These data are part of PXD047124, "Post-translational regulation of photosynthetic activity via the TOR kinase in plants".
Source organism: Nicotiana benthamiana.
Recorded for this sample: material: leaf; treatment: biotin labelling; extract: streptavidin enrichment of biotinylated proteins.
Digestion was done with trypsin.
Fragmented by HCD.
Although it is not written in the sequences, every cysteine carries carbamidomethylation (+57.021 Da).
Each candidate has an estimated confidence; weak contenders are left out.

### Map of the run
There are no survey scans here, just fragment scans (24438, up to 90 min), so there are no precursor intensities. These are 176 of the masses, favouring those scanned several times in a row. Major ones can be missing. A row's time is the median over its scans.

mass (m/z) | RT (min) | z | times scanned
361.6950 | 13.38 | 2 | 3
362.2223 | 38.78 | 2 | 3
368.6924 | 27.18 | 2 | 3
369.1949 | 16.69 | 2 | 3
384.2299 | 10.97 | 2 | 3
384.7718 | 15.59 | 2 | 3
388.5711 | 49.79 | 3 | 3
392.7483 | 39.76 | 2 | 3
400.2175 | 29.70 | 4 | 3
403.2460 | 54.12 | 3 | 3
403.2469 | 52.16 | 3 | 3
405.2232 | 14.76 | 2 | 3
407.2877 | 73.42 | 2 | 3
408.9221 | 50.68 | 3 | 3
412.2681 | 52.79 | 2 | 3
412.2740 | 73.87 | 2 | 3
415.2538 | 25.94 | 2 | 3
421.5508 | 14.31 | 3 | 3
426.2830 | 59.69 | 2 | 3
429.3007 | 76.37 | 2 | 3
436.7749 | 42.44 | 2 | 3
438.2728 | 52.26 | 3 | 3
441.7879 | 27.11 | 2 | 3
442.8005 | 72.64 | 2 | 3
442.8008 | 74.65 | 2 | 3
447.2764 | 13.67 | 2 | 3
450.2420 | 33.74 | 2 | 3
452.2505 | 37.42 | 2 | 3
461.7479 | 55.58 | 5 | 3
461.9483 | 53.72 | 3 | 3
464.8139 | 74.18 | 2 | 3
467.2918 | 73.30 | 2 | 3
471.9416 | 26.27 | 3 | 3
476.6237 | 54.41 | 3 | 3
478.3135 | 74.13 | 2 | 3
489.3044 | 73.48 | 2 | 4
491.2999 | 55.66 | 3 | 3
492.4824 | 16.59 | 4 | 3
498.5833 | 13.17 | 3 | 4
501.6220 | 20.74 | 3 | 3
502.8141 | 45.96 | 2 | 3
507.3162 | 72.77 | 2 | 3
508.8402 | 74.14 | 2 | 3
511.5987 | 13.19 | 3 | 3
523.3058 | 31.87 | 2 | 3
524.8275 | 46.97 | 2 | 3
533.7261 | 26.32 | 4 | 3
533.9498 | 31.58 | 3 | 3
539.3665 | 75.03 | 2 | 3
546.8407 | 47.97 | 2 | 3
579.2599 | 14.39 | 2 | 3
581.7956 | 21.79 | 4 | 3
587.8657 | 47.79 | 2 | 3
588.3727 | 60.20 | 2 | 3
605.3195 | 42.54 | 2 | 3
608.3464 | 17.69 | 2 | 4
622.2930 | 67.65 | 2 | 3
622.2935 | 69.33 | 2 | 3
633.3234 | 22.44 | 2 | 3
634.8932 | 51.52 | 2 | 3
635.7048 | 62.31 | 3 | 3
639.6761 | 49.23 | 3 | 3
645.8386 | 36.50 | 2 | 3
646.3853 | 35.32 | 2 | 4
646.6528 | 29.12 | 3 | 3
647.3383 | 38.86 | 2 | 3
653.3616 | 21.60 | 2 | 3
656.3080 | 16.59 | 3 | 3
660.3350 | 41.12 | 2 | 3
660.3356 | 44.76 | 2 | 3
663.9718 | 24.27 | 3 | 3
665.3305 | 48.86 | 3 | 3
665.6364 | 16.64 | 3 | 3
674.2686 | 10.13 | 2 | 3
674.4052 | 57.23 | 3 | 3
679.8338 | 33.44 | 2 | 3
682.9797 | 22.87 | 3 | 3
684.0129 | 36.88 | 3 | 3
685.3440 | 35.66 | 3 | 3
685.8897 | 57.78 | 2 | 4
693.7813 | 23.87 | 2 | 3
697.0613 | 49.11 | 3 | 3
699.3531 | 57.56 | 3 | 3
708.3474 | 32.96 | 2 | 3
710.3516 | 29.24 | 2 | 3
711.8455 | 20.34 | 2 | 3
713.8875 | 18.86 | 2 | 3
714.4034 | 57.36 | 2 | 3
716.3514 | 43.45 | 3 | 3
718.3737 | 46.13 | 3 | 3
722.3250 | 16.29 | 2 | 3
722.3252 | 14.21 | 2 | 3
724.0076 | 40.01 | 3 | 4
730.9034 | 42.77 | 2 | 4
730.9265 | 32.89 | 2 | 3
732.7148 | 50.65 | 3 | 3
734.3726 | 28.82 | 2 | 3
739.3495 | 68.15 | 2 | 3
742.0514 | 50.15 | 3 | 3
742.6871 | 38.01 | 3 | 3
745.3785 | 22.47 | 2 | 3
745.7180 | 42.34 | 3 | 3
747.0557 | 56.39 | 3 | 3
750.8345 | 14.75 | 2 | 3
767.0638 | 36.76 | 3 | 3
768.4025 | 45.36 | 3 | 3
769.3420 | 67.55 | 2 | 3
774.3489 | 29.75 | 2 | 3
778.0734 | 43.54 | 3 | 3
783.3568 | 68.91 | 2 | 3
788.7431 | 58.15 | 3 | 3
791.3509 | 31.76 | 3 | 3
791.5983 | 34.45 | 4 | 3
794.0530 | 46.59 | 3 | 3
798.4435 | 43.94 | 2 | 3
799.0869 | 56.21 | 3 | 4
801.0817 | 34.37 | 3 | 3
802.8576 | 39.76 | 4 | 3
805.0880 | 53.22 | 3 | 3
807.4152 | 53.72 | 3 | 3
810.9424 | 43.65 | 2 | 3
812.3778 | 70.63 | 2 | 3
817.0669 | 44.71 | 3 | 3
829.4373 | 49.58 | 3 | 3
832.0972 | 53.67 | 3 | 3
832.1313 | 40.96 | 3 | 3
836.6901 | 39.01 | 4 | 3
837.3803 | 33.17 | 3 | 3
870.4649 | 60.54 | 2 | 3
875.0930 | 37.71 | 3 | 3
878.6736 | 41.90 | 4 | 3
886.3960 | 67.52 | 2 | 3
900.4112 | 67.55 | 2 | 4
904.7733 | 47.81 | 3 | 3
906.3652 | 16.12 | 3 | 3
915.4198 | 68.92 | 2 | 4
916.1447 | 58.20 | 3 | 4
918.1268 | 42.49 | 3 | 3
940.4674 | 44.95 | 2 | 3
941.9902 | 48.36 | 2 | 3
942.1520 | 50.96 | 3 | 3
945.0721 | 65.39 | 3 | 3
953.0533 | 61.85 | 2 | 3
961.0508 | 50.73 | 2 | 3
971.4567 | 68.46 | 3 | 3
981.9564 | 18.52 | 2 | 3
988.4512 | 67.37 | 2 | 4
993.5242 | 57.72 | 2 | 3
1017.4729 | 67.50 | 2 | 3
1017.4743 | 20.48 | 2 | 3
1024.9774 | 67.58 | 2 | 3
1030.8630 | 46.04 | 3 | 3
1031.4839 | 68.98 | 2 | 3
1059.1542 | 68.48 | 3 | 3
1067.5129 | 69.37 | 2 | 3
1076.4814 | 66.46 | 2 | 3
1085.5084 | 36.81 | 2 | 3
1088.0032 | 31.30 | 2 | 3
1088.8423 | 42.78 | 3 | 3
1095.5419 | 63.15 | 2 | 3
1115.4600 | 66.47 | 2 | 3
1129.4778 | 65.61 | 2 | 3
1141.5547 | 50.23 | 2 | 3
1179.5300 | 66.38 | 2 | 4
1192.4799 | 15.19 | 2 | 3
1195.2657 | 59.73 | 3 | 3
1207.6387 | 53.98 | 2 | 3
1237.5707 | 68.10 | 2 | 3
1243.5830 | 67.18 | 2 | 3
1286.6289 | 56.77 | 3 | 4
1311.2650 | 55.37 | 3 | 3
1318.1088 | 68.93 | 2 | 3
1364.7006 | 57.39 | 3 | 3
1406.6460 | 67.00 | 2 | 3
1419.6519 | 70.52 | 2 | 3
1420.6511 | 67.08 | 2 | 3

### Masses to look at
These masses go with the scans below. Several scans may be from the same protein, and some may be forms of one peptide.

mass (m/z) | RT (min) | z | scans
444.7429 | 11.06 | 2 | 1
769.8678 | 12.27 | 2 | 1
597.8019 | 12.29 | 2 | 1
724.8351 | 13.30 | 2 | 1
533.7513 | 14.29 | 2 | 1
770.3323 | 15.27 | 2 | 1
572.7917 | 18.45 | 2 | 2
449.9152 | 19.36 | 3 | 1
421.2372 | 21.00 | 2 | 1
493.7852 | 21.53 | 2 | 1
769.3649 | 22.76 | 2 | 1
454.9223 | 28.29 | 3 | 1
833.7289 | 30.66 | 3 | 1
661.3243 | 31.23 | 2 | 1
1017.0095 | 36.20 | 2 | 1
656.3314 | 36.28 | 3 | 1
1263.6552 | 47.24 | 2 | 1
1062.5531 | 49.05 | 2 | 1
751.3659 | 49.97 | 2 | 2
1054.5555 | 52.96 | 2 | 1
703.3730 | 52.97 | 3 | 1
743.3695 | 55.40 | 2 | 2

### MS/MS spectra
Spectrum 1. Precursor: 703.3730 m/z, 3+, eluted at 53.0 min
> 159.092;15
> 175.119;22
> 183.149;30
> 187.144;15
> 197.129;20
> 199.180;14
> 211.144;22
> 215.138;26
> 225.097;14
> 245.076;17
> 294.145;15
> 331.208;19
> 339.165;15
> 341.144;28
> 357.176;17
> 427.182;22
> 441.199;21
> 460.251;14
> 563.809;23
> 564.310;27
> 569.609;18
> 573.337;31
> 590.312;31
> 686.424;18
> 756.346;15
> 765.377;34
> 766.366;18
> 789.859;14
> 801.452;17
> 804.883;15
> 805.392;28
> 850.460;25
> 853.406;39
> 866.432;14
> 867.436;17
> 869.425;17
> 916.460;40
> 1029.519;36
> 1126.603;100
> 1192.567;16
Annotation: [(175.119, "y(1)+"), (331.208, "y(3)+"), (460.251, "y(4)+"), (573.337, "y(5)+"), (686.424, "y(6)+"), (801.452, "y(7)+"), (916.460, "y(8)+"), (1126.603, "y(10)+"), (563.809, "y(10)++"), (357.176, "b(3)+"), (756.346, "b(7)+"), (869.425, "b(8)+"), (339.165, "b(3)-H2O+"), (215.138, "a(2)+"), (441.199, "int(PLDD)"), (564.310, "y(10)++ isotope")]
Top candidate: EINMPNGLLPLDDILEVGR [0.99]

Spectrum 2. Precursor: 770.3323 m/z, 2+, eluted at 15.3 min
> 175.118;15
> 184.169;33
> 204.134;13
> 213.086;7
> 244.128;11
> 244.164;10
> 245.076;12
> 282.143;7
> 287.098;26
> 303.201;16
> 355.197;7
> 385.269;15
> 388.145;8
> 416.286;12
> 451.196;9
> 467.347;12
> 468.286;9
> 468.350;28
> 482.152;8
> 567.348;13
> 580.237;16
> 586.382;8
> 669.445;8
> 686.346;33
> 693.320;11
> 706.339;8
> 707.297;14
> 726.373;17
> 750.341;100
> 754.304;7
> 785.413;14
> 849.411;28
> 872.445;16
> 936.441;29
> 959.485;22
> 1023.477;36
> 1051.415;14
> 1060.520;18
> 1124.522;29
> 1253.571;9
Annotation: [(175.118, "y(1)+"), (451.196, "y(3)+"), (580.237, "y(4)+"), (693.320, "y(5)+"), (750.341, "y(6)+"), (849.411, "y(7)+"), (936.441, "y(8)+"), (1023.477, "y(9)+"), (1124.522, "y(10)+"), (1253.571, "y(11)+"), (287.098, "b(3)+"), (686.346, "y(6)-CH4SO+"), (785.413, "y(7)-CH4SO+"), (872.445, "y(8)-CH4SO+"), (1060.520, "y(10)-CH4SO+"), (244.128, "int(SVG)"), (245.076, "int(DE)")]
Top candidate: GNDETSSVGLEM[Oxidation]ER [0.99]

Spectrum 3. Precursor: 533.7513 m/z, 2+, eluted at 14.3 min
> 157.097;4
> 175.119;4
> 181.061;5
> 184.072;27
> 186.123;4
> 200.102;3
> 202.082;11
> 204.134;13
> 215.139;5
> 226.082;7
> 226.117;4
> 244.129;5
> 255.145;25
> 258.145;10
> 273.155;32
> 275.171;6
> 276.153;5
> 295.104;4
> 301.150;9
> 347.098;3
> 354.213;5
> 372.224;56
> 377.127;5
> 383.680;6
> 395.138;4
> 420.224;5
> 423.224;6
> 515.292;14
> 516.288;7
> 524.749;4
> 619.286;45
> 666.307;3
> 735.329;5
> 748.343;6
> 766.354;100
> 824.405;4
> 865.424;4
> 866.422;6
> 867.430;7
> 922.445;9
Annotation: [(204.134, "y(2)+"), (275.171, "y(3)+"), (372.224, "y(4)+"), (619.286, "y(6)+"), (766.354, "y(7)+"), (383.680, "y(7)++"), (865.424, "y(8)+"), (922.445, "y(9)+"), (202.082, "b(3)+"), (301.150, "b(4)+"), (186.123, "y(2)-H2O+"), (258.145, "y(3)-NH3+"), (354.213, "y(4)-H2O+"), (748.343, "y(7)-H2O+"), (184.072, "b(3)-H2O+"), (273.155, "a(4)+"), (524.749, "precursor-H2O++"), (157.097, "int(GV)"), (226.117, "int(PAG)"), (244.129, "int(SGV)"), (377.127, "int(FSC-H2O)"), (395.138, "int(FSC)")]
Top candidate: GSGVFSCPAGK [0.99]

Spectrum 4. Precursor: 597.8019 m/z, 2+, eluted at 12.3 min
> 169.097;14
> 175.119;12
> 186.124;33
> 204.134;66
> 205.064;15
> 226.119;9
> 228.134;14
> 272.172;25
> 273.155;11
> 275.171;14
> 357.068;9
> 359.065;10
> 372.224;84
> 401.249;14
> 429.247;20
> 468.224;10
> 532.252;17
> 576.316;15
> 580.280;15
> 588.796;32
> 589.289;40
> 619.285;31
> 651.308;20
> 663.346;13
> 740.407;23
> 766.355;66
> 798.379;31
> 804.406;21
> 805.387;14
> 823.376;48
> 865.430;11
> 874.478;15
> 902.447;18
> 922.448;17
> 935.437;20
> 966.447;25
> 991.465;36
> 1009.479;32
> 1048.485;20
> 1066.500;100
Relative to scan 3, the neutral mass is about 128.10 Da heavier. Recurring here: scan 3's y(2)+, y(3)+, y(4)+, y(6)+, y(7)+, y(8)+ and y(9)+. Moved by the same mass: that scan's b(4)+ to 429.247 (b(5)+ here).
Annotation: [(204.134, "y(2)+"), (275.171, "y(3)+"), (372.224, "y(4)+"), (532.252, "y(5)+"), (619.285, "y(6)+"), (766.355, "y(7)+"), (865.430, "y(8)+"), (922.448, "y(9)+"), (1009.479, "y(10)+"), (1066.500, "y(11)+"), (186.124, "b(2)+"), (273.155, "b(3)+"), (429.247, "b(5)+"), (576.316, "b(6)+"), (663.346, "b(7)+"), (823.376, "b(8)+"), (991.465, "b(10)+"), (1048.485, "b(11)+"), (169.097, "b(2)-NH3+"), (401.249, "a(5)+"), (588.796, "precursor-H2O++"), (589.289, "precursor-NH3++"), (226.119, "int(PAG)")]
Top candidate: KGSGVFSCPAGK [0.99]

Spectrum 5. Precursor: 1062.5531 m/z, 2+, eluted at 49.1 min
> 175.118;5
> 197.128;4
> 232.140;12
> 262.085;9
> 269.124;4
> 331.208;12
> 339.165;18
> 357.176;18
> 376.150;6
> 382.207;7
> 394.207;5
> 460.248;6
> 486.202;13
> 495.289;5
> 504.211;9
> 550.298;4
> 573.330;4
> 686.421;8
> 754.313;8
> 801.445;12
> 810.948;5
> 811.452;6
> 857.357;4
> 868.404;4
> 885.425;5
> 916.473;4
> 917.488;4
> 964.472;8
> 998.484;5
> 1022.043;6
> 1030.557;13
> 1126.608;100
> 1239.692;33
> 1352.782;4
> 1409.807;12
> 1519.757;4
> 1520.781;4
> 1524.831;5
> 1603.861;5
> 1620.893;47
Relative to scan 1, this peptide measures about 15.99 Da heavier. Recurring here: that scan's y(1)+, y(3)+, y(4)+, y(5)+, y(6)+, y(7)+, y(8)+ and y(10)+.
Annotation: [(175.118, "y(1)+"), (232.140, "y(2)+"), (331.208, "y(3)+"), (460.248, "y(4)+"), (573.330, "y(5)+"), (686.421, "y(6)+"), (801.445, "y(7)+"), (916.473, "y(8)+"), (1126.608, "y(10)+"), (1239.692, "y(11)+"), (1352.782, "y(12)+"), (1409.807, "y(13)+"), (1620.893, "y(15)+"), (810.948, "y(15)++"), (357.176, "b(3)+"), (504.211, "b(4)+"), (1603.861, "y(15)-NH3+"), (339.165, "b(3)-H2O+"), (486.202, "b(4)-H2O+"), (754.313, "b(7)-H2O+"), (1030.557, "precursor-CH4SO++"), (262.085, "int(NM[Oxidation])"), (269.124, "int(PNG)"), (382.207, "int(PNGL)"), (495.289, "int(PNGLL)"), (811.452, "y(15)++ isotope")]
Top candidate: EINM[Oxidation]PNGLLPLDDILEVGR [0.99]

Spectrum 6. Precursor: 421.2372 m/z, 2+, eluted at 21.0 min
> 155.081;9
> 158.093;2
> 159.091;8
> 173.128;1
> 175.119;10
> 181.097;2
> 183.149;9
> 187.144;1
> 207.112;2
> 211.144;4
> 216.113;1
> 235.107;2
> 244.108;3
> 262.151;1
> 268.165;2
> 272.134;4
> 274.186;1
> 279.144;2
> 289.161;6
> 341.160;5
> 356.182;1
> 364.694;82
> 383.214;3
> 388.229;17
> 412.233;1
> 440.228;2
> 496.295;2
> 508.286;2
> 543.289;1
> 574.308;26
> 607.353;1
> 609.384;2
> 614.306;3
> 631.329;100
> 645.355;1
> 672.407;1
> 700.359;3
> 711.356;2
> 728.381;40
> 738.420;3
Annotation: [(175.119, "y(1)+"), (289.161, "y(2)+"), (388.229, "y(3)+"), (574.308, "y(4)+"), (631.329, "y(5)+"), (728.381, "y(6)+"), (364.694, "y(6)++"), (211.144, "b(2)+"), (268.165, "b(3)+"), (158.093, "y(1)-NH3+"), (272.134, "y(2)-NH3+"), (279.144, "y(4)-NH3++"), (614.306, "y(5)-NH3+"), (711.356, "y(6)-NH3+"), (356.182, "y(6)-NH3++"), (183.149, "a(2)+"), (412.233, "precursor-H2O++"), (155.081, "int(PG)"), (216.113, "int(GW-CO)"), (244.108, "int(GW)"), (341.160, "int(PGW)"), (440.228, "int(PGWV)"), (159.091, "W immonium")]
Top candidate: LPGWVNR [0.98]
Probable second peptide in the scan: YQAYELIHAR (3+, m/z 421.89): y(3)+ 383.214, y(4)+ 496.295, y(5)+ 609.384, y(6)+ 738.420

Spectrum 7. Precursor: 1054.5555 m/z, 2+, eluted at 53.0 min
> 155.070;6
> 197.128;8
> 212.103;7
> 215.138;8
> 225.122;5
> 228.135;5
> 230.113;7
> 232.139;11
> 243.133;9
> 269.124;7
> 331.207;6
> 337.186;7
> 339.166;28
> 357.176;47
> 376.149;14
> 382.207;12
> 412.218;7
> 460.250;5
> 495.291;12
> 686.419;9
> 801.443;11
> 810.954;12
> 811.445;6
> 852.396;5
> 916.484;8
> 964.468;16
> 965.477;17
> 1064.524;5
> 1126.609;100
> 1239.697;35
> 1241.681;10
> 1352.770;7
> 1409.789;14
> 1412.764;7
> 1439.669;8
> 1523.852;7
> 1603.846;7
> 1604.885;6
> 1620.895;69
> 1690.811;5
The same neutral mass as scan 1, in a different charge state and at about the same time. The peaks in common include that scan's b(3)+, y(3)+, y(4)+, y(6)+, y(7)+ and y(10)+.
Annotation: [(232.139, "y(2)+"), (331.207, "y(3)+"), (460.250, "y(4)+"), (686.419, "y(6)+"), (801.443, "y(7)+"), (1126.609, "y(10)+"), (1239.697, "y(11)+"), (1352.770, "y(12)+"), (1409.789, "y(13)+"), (1523.852, "y(14)+"), (1620.895, "y(15)+"), (810.954, "y(15)++"), (243.133, "b(2)+"), (357.176, "b(3)+"), (1603.846, "y(15)-NH3+"), (225.122, "b(2)-H2O+"), (339.166, "b(3)-H2O+"), (852.396, "b(8)-NH3+"), (965.477, "b(9)-NH3+"), (215.138, "a(2)+"), (212.103, "int(PN)"), (228.135, "int(IN)"), (269.124, "int(PNG)"), (382.207, "int(PNGL)"), (495.291, "int(PNGLL)")]
Top candidate: EINMPNGLLPLDDILEVGR [0.99]

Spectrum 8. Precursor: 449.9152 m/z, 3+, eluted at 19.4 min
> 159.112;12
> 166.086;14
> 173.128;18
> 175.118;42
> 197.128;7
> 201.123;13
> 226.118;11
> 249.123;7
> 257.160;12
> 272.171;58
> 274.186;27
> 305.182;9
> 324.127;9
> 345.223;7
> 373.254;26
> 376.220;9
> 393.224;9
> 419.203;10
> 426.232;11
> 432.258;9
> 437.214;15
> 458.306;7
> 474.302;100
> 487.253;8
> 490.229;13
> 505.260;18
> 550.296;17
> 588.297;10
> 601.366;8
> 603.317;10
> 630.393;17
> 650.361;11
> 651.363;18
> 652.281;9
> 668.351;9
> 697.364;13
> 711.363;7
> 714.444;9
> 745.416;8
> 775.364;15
Annotation: [(175.118, "y(1)+"), (274.186, "y(2)+"), (373.254, "y(3)+"), (474.302, "y(4)+"), (630.393, "y(6)+"), (745.416, "y(7)+"), (490.229, "b(4)+"), (603.317, "b(5)+"), (775.364, "b(7)+"), (257.160, "y(2)-NH3+"), (426.232, "b(4)-CH4SO+"), (711.363, "b(7)-CH4SO+"), (173.128, "int(VT-CO)"), (201.123, "int(VT)")]
Top candidate: KVDM[Oxidation]LDGVTVVR [0.99]

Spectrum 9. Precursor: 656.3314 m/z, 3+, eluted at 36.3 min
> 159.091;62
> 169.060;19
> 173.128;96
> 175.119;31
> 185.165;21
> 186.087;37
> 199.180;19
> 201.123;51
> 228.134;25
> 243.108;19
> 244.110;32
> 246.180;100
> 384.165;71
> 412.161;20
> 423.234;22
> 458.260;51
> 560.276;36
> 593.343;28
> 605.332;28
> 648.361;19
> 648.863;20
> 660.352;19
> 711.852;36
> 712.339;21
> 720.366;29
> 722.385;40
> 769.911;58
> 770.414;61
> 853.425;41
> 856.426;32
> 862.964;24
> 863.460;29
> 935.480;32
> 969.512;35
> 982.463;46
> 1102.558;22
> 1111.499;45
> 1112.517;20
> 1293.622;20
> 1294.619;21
Annotation: [(246.180, "y(2)+"), (458.260, "y(4)+"), (605.332, "y(5)+"), (856.426, "y(7)+"), (969.512, "y(8)+"), (720.366, "y(12)++"), (186.087, "b(2)+"), (243.108, "b(3)+"), (711.852, "y(12)-NH3++"), (169.060, "b(2)-NH3+"), (412.161, "b(4)-NH3+"), (159.091, "W immonium")]
Top candidate: ANGWVQDNIINHFPDVK [0.99]

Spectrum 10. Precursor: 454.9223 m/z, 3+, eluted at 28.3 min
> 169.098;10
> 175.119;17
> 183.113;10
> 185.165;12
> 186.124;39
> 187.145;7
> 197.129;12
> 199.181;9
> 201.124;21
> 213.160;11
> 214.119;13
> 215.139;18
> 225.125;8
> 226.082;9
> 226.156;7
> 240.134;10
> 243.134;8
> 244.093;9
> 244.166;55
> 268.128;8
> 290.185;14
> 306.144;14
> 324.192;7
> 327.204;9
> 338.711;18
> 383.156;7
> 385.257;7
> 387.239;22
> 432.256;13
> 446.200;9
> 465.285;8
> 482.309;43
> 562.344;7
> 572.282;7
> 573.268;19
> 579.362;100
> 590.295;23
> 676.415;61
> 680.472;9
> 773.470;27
Annotation: [(175.119, "y(1)+"), (385.257, "y(3)+"), (482.309, "y(4)+"), (773.470, "y(6)+"), (387.239, "y(6)++"), (201.124, "b(2)+"), (590.295, "b(5)+"), (465.285, "y(4)-NH3+"), (183.113, "b(2)-H2O+"), (572.282, "b(5)-H2O+"), (573.268, "b(5)-NH3+")]
Top candidate: VTM[Oxidation]KNKYPLPR [0.65]

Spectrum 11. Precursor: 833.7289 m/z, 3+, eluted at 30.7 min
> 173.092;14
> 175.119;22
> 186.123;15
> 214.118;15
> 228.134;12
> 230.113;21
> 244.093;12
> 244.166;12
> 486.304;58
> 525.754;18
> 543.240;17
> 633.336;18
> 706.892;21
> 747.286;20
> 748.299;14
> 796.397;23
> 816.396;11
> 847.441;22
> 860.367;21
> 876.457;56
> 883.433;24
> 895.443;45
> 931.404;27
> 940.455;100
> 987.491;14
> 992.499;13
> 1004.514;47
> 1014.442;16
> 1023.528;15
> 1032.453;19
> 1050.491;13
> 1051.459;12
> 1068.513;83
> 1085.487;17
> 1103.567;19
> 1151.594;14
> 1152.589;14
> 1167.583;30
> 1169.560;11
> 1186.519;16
Annotation: [(175.119, "y(1)+"), (486.304, "y(4)+"), (633.336, "y(5)+"), (796.397, "y(6)+"), (883.433, "y(7)+"), (940.455, "y(8)+"), (1068.513, "y(9)+"), (1167.583, "y(10)+"), (244.093, "b(3)+"), (747.286, "b(8)+"), (860.367, "b(9)+"), (931.404, "b(10)+"), (1032.453, "b(11)+"), (186.123, "y(3)-H2O++"), (876.457, "y(8)-CH4SO+"), (1004.514, "y(9)-CH4SO+"), (1050.491, "y(9)-H2O+"), (525.754, "y(9)-H2O++"), (1014.442, "b(11)-H2O+"), (1085.487, "b(12)-H2O+"), (1186.519, "b(13)-H2O+"), (173.092, "int(AT)"), (228.134, "int(QV)"), (230.113, "int(TQ)")]
Top candidate: AGDSSAEELATATQVQGSYM[Oxidation]PITR [0.99]

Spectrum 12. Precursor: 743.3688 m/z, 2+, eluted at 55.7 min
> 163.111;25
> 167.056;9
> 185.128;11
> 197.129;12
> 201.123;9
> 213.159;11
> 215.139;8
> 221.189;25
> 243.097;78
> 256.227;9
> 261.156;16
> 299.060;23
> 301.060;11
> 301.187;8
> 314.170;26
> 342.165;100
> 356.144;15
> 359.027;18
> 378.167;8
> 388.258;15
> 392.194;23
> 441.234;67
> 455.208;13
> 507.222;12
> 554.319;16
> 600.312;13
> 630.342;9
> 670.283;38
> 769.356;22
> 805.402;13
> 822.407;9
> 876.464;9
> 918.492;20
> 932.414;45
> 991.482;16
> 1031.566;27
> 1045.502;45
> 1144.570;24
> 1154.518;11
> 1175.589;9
Annotation: [(261.156, "y(2)+"), (392.194, "y(3)+"), (507.222, "y(4)+"), (670.283, "y(5)+"), (769.356, "y(6)+"), (932.414, "y(7)+"), (1045.502, "y(8)+"), (1144.570, "y(9)+"), (243.097, "b(2)+"), (342.165, "b(3)+"), (441.234, "b(4)+"), (554.319, "b(5)+"), (314.170, "a(3)+"), (213.159, "int(VL)"), (378.167, "int(VYD)")]
Top candidate: [Acetyl]-AEVVLYVYDMNK [0.99]

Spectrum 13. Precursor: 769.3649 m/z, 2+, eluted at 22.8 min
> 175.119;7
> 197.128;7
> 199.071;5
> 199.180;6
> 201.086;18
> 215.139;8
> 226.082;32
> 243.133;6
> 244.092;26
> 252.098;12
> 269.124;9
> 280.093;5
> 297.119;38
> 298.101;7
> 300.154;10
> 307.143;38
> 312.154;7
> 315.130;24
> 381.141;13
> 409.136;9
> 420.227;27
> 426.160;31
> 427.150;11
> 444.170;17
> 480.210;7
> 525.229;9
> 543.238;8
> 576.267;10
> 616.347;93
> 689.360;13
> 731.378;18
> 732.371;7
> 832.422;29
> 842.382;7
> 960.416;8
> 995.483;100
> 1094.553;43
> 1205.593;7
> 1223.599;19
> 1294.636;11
Annotation: [(307.143, "y(2)+"), (420.227, "y(3)+"), (616.347, "y(5)+"), (731.378, "y(6)+"), (832.422, "y(7)+"), (995.483, "y(8)+"), (1094.553, "y(9)+"), (1223.599, "y(10)+"), (1294.636, "y(11)+"), (244.092, "b(2)+"), (315.130, "b(3)+"), (444.170, "b(4)+"), (543.238, "b(5)+"), (1205.593, "y(10)-H2O+"), (226.082, "b(2)-H2O+"), (297.119, "b(3)-H2O+"), (298.101, "b(3)-NH3+"), (426.160, "b(4)-H2O+"), (525.229, "b(5)-H2O+"), (197.128, "int(PV)"), (201.086, "int(AE)"), (300.154, "int(AEV)"), (312.154, "int(DPV)")]
Top candidate: ENAEVYTDPVICK [0.99]

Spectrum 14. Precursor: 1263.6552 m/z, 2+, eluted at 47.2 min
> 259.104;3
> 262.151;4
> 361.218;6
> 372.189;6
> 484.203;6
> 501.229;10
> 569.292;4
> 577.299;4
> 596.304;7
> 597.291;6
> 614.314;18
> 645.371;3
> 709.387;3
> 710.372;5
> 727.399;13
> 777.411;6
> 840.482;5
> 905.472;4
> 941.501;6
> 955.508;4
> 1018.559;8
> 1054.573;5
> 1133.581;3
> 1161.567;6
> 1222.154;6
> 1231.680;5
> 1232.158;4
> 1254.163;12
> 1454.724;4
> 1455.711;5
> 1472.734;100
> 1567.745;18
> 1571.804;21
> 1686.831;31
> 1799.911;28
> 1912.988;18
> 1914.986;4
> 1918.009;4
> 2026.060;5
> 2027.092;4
Annotation: [(262.151, "y(2)+"), (259.104, "b(3)+"), (372.189, "b(4)+"), (501.229, "b(5)+"), (614.314, "b(6)+"), (727.399, "b(7)+"), (840.482, "b(8)+"), (955.508, "b(9)+"), (1054.573, "b(10)+"), (484.203, "b(5)-NH3+"), (596.304, "b(6)-H2O+"), (597.291, "b(6)-NH3+"), (709.387, "b(7)-H2O+"), (710.372, "b(7)-NH3+")]
Top candidate: GSNIEIILDVPNQDLESLTDPSR as its M+1 isotope [0.75] / GSNIEIILDVPN[Deamidated]QDLESLTDPSR [0.10]
Deamidation and a 13C precursor both add about 1 Da.

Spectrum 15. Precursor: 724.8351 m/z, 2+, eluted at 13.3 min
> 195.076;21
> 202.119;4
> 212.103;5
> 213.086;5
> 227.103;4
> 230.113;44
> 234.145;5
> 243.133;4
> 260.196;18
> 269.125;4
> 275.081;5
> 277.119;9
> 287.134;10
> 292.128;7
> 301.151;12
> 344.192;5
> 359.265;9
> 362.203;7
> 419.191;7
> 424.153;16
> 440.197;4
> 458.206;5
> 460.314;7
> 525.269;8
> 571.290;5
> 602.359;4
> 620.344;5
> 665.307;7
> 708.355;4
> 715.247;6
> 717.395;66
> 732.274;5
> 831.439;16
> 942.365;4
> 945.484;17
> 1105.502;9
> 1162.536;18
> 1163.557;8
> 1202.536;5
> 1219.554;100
Annotation: [(260.196, "y(2)+"), (359.265, "y(3)+"), (460.314, "y(4)+"), (620.344, "y(5)+"), (717.395, "y(6)+"), (831.439, "y(7)+"), (945.484, "y(8)+"), (1105.502, "y(9)+"), (1162.536, "y(10)+"), (1219.554, "y(11)+"), (230.113, "b(2)+"), (287.134, "b(3)+"), (732.274, "b(7)+"), (1202.536, "y(11)-NH3+"), (665.307, "y(12)-H2O++"), (212.103, "b(2)-H2O+"), (213.086, "b(2)-NH3+"), (269.125, "b(3)-H2O+"), (715.247, "b(7)-NH3+"), (202.119, "a(2)+"), (275.081, "int(CN)"), (458.206, "int(PCTV)"), (571.290, "int(PCTVI)")]
Top candidate: TQGGCNNPCTVIK [0.99]

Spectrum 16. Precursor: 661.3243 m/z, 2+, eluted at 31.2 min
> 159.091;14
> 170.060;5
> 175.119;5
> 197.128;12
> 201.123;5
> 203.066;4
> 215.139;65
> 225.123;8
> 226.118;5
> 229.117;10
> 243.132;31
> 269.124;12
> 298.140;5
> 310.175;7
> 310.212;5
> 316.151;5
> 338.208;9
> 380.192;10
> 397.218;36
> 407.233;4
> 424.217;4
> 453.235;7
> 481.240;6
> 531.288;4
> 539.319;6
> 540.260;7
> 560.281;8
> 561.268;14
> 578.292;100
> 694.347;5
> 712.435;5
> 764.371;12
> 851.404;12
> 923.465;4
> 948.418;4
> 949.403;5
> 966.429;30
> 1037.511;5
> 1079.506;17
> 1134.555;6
Annotation: [(310.175, "y(2)+"), (424.217, "y(3)+"), (481.240, "y(4)+"), (578.292, "y(5)+"), (764.371, "y(6)+"), (851.404, "y(7)+"), (966.429, "y(8)+"), (1079.506, "y(9)+"), (540.260, "y(9)++"), (243.132, "b(2)+"), (561.268, "y(5)-NH3+"), (948.418, "y(8)-H2O+"), (949.403, "y(8)-NH3+"), (225.123, "b(2)-H2O+"), (338.208, "b(3)-H2O+"), (453.235, "b(4)-H2O+"), (215.139, "a(2)+"), (201.123, "int(ID-CO)"), (203.066, "int(DS)"), (229.117, "int(ID)"), (269.124, "int(PGN)"), (298.140, "int(IDS-H2O)"), (316.151, "int(IDS)"), (397.218, "int(PGNK)"), (159.091, "W immonium")]
Top candidate: ELIDSWPGNKY [0.99]

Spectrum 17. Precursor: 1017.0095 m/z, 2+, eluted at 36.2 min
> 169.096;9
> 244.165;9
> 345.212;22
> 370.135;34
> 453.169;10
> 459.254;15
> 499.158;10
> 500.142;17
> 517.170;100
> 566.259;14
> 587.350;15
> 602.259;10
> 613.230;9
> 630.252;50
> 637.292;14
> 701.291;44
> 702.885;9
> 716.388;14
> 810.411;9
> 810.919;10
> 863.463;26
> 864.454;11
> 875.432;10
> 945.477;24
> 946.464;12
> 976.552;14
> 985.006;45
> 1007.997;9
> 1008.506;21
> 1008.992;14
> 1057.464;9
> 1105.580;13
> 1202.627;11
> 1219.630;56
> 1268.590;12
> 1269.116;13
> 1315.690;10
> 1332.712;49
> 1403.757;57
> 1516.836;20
Annotation: [(345.212, "y(3)+"), (459.254, "y(4)+"), (587.350, "y(5)+"), (716.388, "y(6)+"), (863.463, "y(7)+"), (976.552, "y(8)+"), (1105.580, "y(9)+"), (1219.630, "y(10)+"), (1332.712, "y(11)+"), (1403.757, "y(12)+"), (1516.836, "y(13)+"), (370.135, "b(4)+"), (517.170, "b(5)+"), (630.252, "b(6)+"), (701.291, "b(7)+"), (1057.464, "b(10)+"), (1315.690, "y(11)-NH3+"), (453.169, "b(5)-CH4SO+"), (499.158, "b(5)-H2O+"), (500.142, "b(5)-NH3+"), (566.259, "b(6)-CH4SO+"), (613.230, "b(6)-NH3+"), (637.292, "b(7)-CH4SO+"), (602.259, "a(6)+"), (985.006, "precursor-CH4SO++"), (1007.997, "precursor-H2O++"), (1008.506, "precursor-H2O++ isotope")]
Top candidate: SN[Ammonia-loss]GQM[Oxidation]LAINEIFEKNPTK [0.50] / SNGQ[Ammonia-loss]M[Oxidation]LAINEIFEKNPTK [0.20]
The fragments leave the site open.

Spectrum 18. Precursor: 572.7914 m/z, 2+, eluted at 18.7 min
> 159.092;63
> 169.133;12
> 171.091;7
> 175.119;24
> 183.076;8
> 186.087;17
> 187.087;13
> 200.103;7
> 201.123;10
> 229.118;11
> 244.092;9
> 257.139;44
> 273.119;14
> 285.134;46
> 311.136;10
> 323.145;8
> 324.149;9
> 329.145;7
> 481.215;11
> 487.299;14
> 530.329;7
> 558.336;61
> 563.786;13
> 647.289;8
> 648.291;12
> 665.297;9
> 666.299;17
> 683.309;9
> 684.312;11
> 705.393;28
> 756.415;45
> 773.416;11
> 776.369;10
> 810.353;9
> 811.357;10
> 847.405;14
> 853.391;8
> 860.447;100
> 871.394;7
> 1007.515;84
Annotation: [(175.119, "y(1)+"), (530.329, "y(4)+"), (773.416, "y(6)+"), (860.447, "y(7)+"), (1007.515, "y(8)+"), (285.134, "b(2)+"), (257.139, "a(2)+"), (563.786, "precursor-H2O++"), (244.092, "int(NE)")]
Top candidate: HFSNELLER [0.99]

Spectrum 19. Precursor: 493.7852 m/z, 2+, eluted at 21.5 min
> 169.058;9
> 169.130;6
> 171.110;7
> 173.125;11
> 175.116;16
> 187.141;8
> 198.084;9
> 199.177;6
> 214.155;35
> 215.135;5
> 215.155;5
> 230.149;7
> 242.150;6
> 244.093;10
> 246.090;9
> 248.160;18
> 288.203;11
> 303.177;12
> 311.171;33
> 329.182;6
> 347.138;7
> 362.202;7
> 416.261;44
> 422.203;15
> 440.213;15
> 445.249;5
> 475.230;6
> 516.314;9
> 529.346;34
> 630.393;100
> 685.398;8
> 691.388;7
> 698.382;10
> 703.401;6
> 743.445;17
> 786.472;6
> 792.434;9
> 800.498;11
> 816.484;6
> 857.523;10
Annotation: [(303.177, "y(2)+"), (416.261, "y(3)+"), (529.346, "y(4)+"), (630.393, "y(5)+"), (800.498, "y(7)+"), (857.523, "y(8)+"), (244.093, "b(3)+"), (440.213, "b(5)-H2O+"), (214.155, "int(LQ-CO)"), (242.150, "int(LQ)"), (329.182, "int(GGIT)")]
Top candidate: EGGITILQR [0.95]

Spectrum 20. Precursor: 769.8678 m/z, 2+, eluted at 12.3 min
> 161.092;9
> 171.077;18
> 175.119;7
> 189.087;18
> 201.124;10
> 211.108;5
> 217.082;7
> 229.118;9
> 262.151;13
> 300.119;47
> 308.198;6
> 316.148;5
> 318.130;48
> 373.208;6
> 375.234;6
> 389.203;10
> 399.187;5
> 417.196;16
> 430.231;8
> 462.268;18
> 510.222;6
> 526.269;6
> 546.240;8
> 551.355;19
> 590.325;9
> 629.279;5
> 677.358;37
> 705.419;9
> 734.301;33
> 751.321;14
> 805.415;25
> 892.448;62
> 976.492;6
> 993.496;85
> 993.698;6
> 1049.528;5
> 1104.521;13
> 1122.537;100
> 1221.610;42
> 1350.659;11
Annotation: [(175.119, "y(1)+"), (262.151, "y(2)+"), (375.234, "y(3)+"), (462.268, "y(4)+"), (590.325, "y(5)+"), (677.358, "y(6)+"), (805.415, "y(7)+"), (892.448, "y(8)+"), (993.496, "y(9)+"), (1122.537, "y(10)+"), (1221.610, "y(11)+"), (1350.659, "y(12)+"), (189.087, "b(2)+"), (318.130, "b(3)+"), (417.196, "b(4)+"), (546.240, "b(5)+"), (1104.521, "y(10)-H2O+"), (171.077, "b(2)-H2O+"), (300.119, "b(3)-H2O+"), (399.187, "b(4)-H2O+"), (629.279, "b(6)-H2O+"), (161.092, "a(2)+"), (389.203, "a(4)+"), (201.124, "int(SL)"), (211.108, "int(EV-H2O)"), (217.082, "int(SE)"), (229.118, "int(EV)"), (316.148, "int(SEV)")]
Top candidate: TSEVETSQSQSLSR [0.99]

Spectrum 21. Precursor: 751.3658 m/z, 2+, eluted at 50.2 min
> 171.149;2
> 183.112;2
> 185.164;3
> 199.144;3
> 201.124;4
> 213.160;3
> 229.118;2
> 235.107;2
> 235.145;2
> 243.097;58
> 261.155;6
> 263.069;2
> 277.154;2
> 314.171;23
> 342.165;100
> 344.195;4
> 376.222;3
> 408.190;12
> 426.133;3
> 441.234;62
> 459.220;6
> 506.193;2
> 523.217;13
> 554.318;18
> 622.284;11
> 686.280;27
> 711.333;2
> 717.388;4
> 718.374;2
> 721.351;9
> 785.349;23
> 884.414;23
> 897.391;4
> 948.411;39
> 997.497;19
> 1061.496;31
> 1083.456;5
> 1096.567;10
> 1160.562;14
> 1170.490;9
Relative to scan 12, this peptide measures about 15.99 Da heavier. Shared peaks include that scan's b(2)+, b(3)+, b(4)+, b(5)+ and y(2)+. Moved by the same mass: that scan's y(3)+ to 408.190, y(4)+ to 523.217, y(5)+ to 686.280, y(6)+ to 785.349, y(7)+ to 948.411.
Annotation: [(261.155, "y(2)+"), (408.190, "y(3)+"), (523.217, "y(4)+"), (686.280, "y(5)+"), (785.349, "y(6)+"), (948.411, "y(7)+"), (1061.496, "y(8)+"), (1160.562, "y(9)+"), (243.097, "b(2)+"), (342.165, "b(3)+"), (441.234, "b(4)+"), (554.318, "b(5)+"), (717.388, "b(6)+"), (344.195, "y(3)-CH4SO+"), (459.220, "y(4)-CH4SO+"), (506.193, "y(4)-NH3+"), (622.284, "y(5)-CH4SO+"), (721.351, "y(6)-CH4SO+"), (884.414, "y(7)-CH4SO+"), (997.497, "y(8)-CH4SO+"), (1096.567, "y(9)-CH4SO+"), (314.171, "a(3)+"), (171.149, "int(VV-CO)"), (185.164, "int(VL-CO)"), (199.144, "int(VV)"), (201.124, "int(EV-CO)"), (213.160, "int(VL)"), (229.118, "int(EV)"), (263.069, "int(DM[Oxidation])"), (277.154, "int(LY)"), (376.222, "int(VLY)"), (426.133, "int(YDM[Oxidation])")]
Top candidate: [Acetyl]-AEVVLYVYDM[Oxidation]NK [0.99]
Probable second peptide in the scan: FSVSGEGEGDATYGK (2+, m/z 752.33): b(2)+ 235.107, y(7)+ 711.333, y(9)+ 897.391, y(11)+ 1083.456, y(12)+ 1170.490

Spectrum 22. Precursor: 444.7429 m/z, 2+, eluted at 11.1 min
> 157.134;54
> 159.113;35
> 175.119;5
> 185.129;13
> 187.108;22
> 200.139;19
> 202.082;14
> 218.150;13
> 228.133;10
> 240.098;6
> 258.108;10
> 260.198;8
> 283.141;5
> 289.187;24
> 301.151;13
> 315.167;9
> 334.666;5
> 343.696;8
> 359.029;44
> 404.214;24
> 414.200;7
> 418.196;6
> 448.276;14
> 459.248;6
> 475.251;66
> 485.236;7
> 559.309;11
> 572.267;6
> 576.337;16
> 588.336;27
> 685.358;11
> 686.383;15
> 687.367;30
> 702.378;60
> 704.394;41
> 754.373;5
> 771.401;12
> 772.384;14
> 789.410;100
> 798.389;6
Annotation: [(218.150, "y(2)+"), (289.187, "y(3)+"), (404.214, "y(4)+"), (475.251, "y(5)+"), (588.336, "y(6)+"), (702.378, "y(7)+"), (789.410, "y(8)+"), (187.108, "b(2)+"), (301.151, "b(3)+"), (200.139, "y(2)-H2O+"), (685.358, "y(7)-NH3+"), (771.401, "y(8)-H2O+"), (772.384, "y(8)-NH3+"), (283.141, "b(3)-H2O+"), (159.113, "a(2)+"), (157.134, "int(IA-CO)"), (185.129, "int(IA)"), (202.082, "int(SN)"), (228.133, "int(NI)"), (258.108, "int(ADA)"), (315.167, "int(SNI)"), (414.200, "int(NIAD)")]
Top candidate: VSNIADAAK [0.99]

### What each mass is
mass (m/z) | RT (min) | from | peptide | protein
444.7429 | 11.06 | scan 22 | VSNIADAAK | Uncharacterized protein LOC104248996 (A0A1U7YY57)
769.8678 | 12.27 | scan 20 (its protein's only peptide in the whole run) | TSEVETSQSQSLSR | Transmembrane protein 64-like isoform X1 (A0A1U7WKX6) (rests on one peptide)
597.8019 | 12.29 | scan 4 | KGSGVFSCPAGK | Uncharacterized protein LOC104248996 (A0A1U7YY57)
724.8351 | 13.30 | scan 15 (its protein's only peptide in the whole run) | TQGGCNNPCTVIK | Pathogenesis-related protein R major form (P13046) (rests on one peptide)
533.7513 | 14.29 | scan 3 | GSGVFSCPAGK | Uncharacterized protein LOC104248996 (A0A1U7YY57)
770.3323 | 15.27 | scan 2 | GNDETSSVGLEM[Oxidation]ER | Protein NRT1/ PTR FAMILY 2.11-like (A0A1U7YIY3)
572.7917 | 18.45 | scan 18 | HFSNELLER | Uncharacterized protein LOC104248996 (A0A1U7YY57)
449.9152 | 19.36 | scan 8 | KVDM[Oxidation]LDGVTVVR | 60S ribosomal protein L9-1 (A0A1U7YNN3)
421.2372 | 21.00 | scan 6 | LPGWVNR | Uncharacterized protein LOC104248996 (A0A1U7YY57)
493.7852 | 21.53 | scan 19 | EGGITILQR | Protein NRT1/ PTR FAMILY 2.11-like (A0A1U7YIY3)
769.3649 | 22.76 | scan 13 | ENAEVYTDPVICK | Uncharacterized protein LOC104229222 (A0A1U7WNG3)
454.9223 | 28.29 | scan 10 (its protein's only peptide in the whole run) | VTM[Oxidation]KNKYPLPR (uncertain) | RNA-directed DNA polymerase homolog (A0A1S4BY45), if the peptide is right (rests on one peptide)
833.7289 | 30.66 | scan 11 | AGDSSAEELATATQVQGSYM[Oxidation]PITR | 60S ribosomal protein L13 (A0A1S4CSN1)
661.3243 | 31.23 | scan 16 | ELIDSWPGNKY | Uncharacterized protein LOC104248996 (A0A1U7YY57)
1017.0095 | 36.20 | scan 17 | SN[Ammonia-loss]GQM[Oxidation]LAINEIFEKNPTK (uncertain) | 60S ribosomal protein L18a (A0A1U7WRD6), if the peptide is right
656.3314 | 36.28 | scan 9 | ANGWVQDNIINHFPDVK | Glucan endo-1,3-beta-glucosidase, acidic isoform GI9-like (A0A1U7WQQ4) (or a close relative)
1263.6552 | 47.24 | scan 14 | GSNIEIILDVPNQDLESLTDPSR as its M+1 isotope (uncertain) | Glucan endo-1,3-beta-glucosidase, acidic isoform GI9-like (A0A1U7WQQ4)
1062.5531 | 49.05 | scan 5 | EINM[Oxidation]PNGLLPLDDILEVGR | Uncharacterized protein LOC104229222 (A0A1U7WNG3)
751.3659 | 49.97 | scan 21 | [Acetyl]-AEVVLYVYDM[Oxidation]NK | Uncharacterized protein LOC104248996 (A0A1U7YY57)
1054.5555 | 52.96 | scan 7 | EINMPNGLLPLDDILEVGR | Uncharacterized protein LOC104229222 (A0A1U7WNG3)
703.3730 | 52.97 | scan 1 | EINMPNGLLPLDDILEVGR | Uncharacterized protein LOC104229222 (A0A1U7WNG3)
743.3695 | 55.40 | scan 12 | [Acetyl]-AEVVLYVYDMNK | Uncharacterized protein LOC104248996 (A0A1U7YY57)

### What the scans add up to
- Scans 1, 5, 7 and 13: 2 peptides of Uncharacterized protein LOC104229222 (LOC104229222, A0A1U7WNG3, Nicotiana sylvestris). These scans cover residues 12-24 and 33-51 of its 153 residues.
- Scans 2 and 19: 2 peptides of Protein NRT1/ PTR FAMILY 2.11-like (LOC104245320, A0A1U7YIY3, Nicotiana sylvestris). These scans cover residues 416-424 and 580-593 of its 601 residues.
- Scans 3, 4, 6, 12, 16, 18, 21 and 22: 7 peptides of Uncharacterized protein LOC104248996 (LOC104248996, A0A1U7YY57, Nicotiana sylvestris). These scans cover residues 2-13, 60-71, 99-109, 118-126 and 132-147 of its 292 residues.
- Scans 9 and 14: 2 peptides of Glucan endo-1,3-beta-glucosidase, acidic isoform GI9-like (LOC104229886, A0A1U7WQQ4, Nicotiana sylvestris). These scans cover residues 76-115 of its 343 residues. 1 of the peptides could also come from a close relative.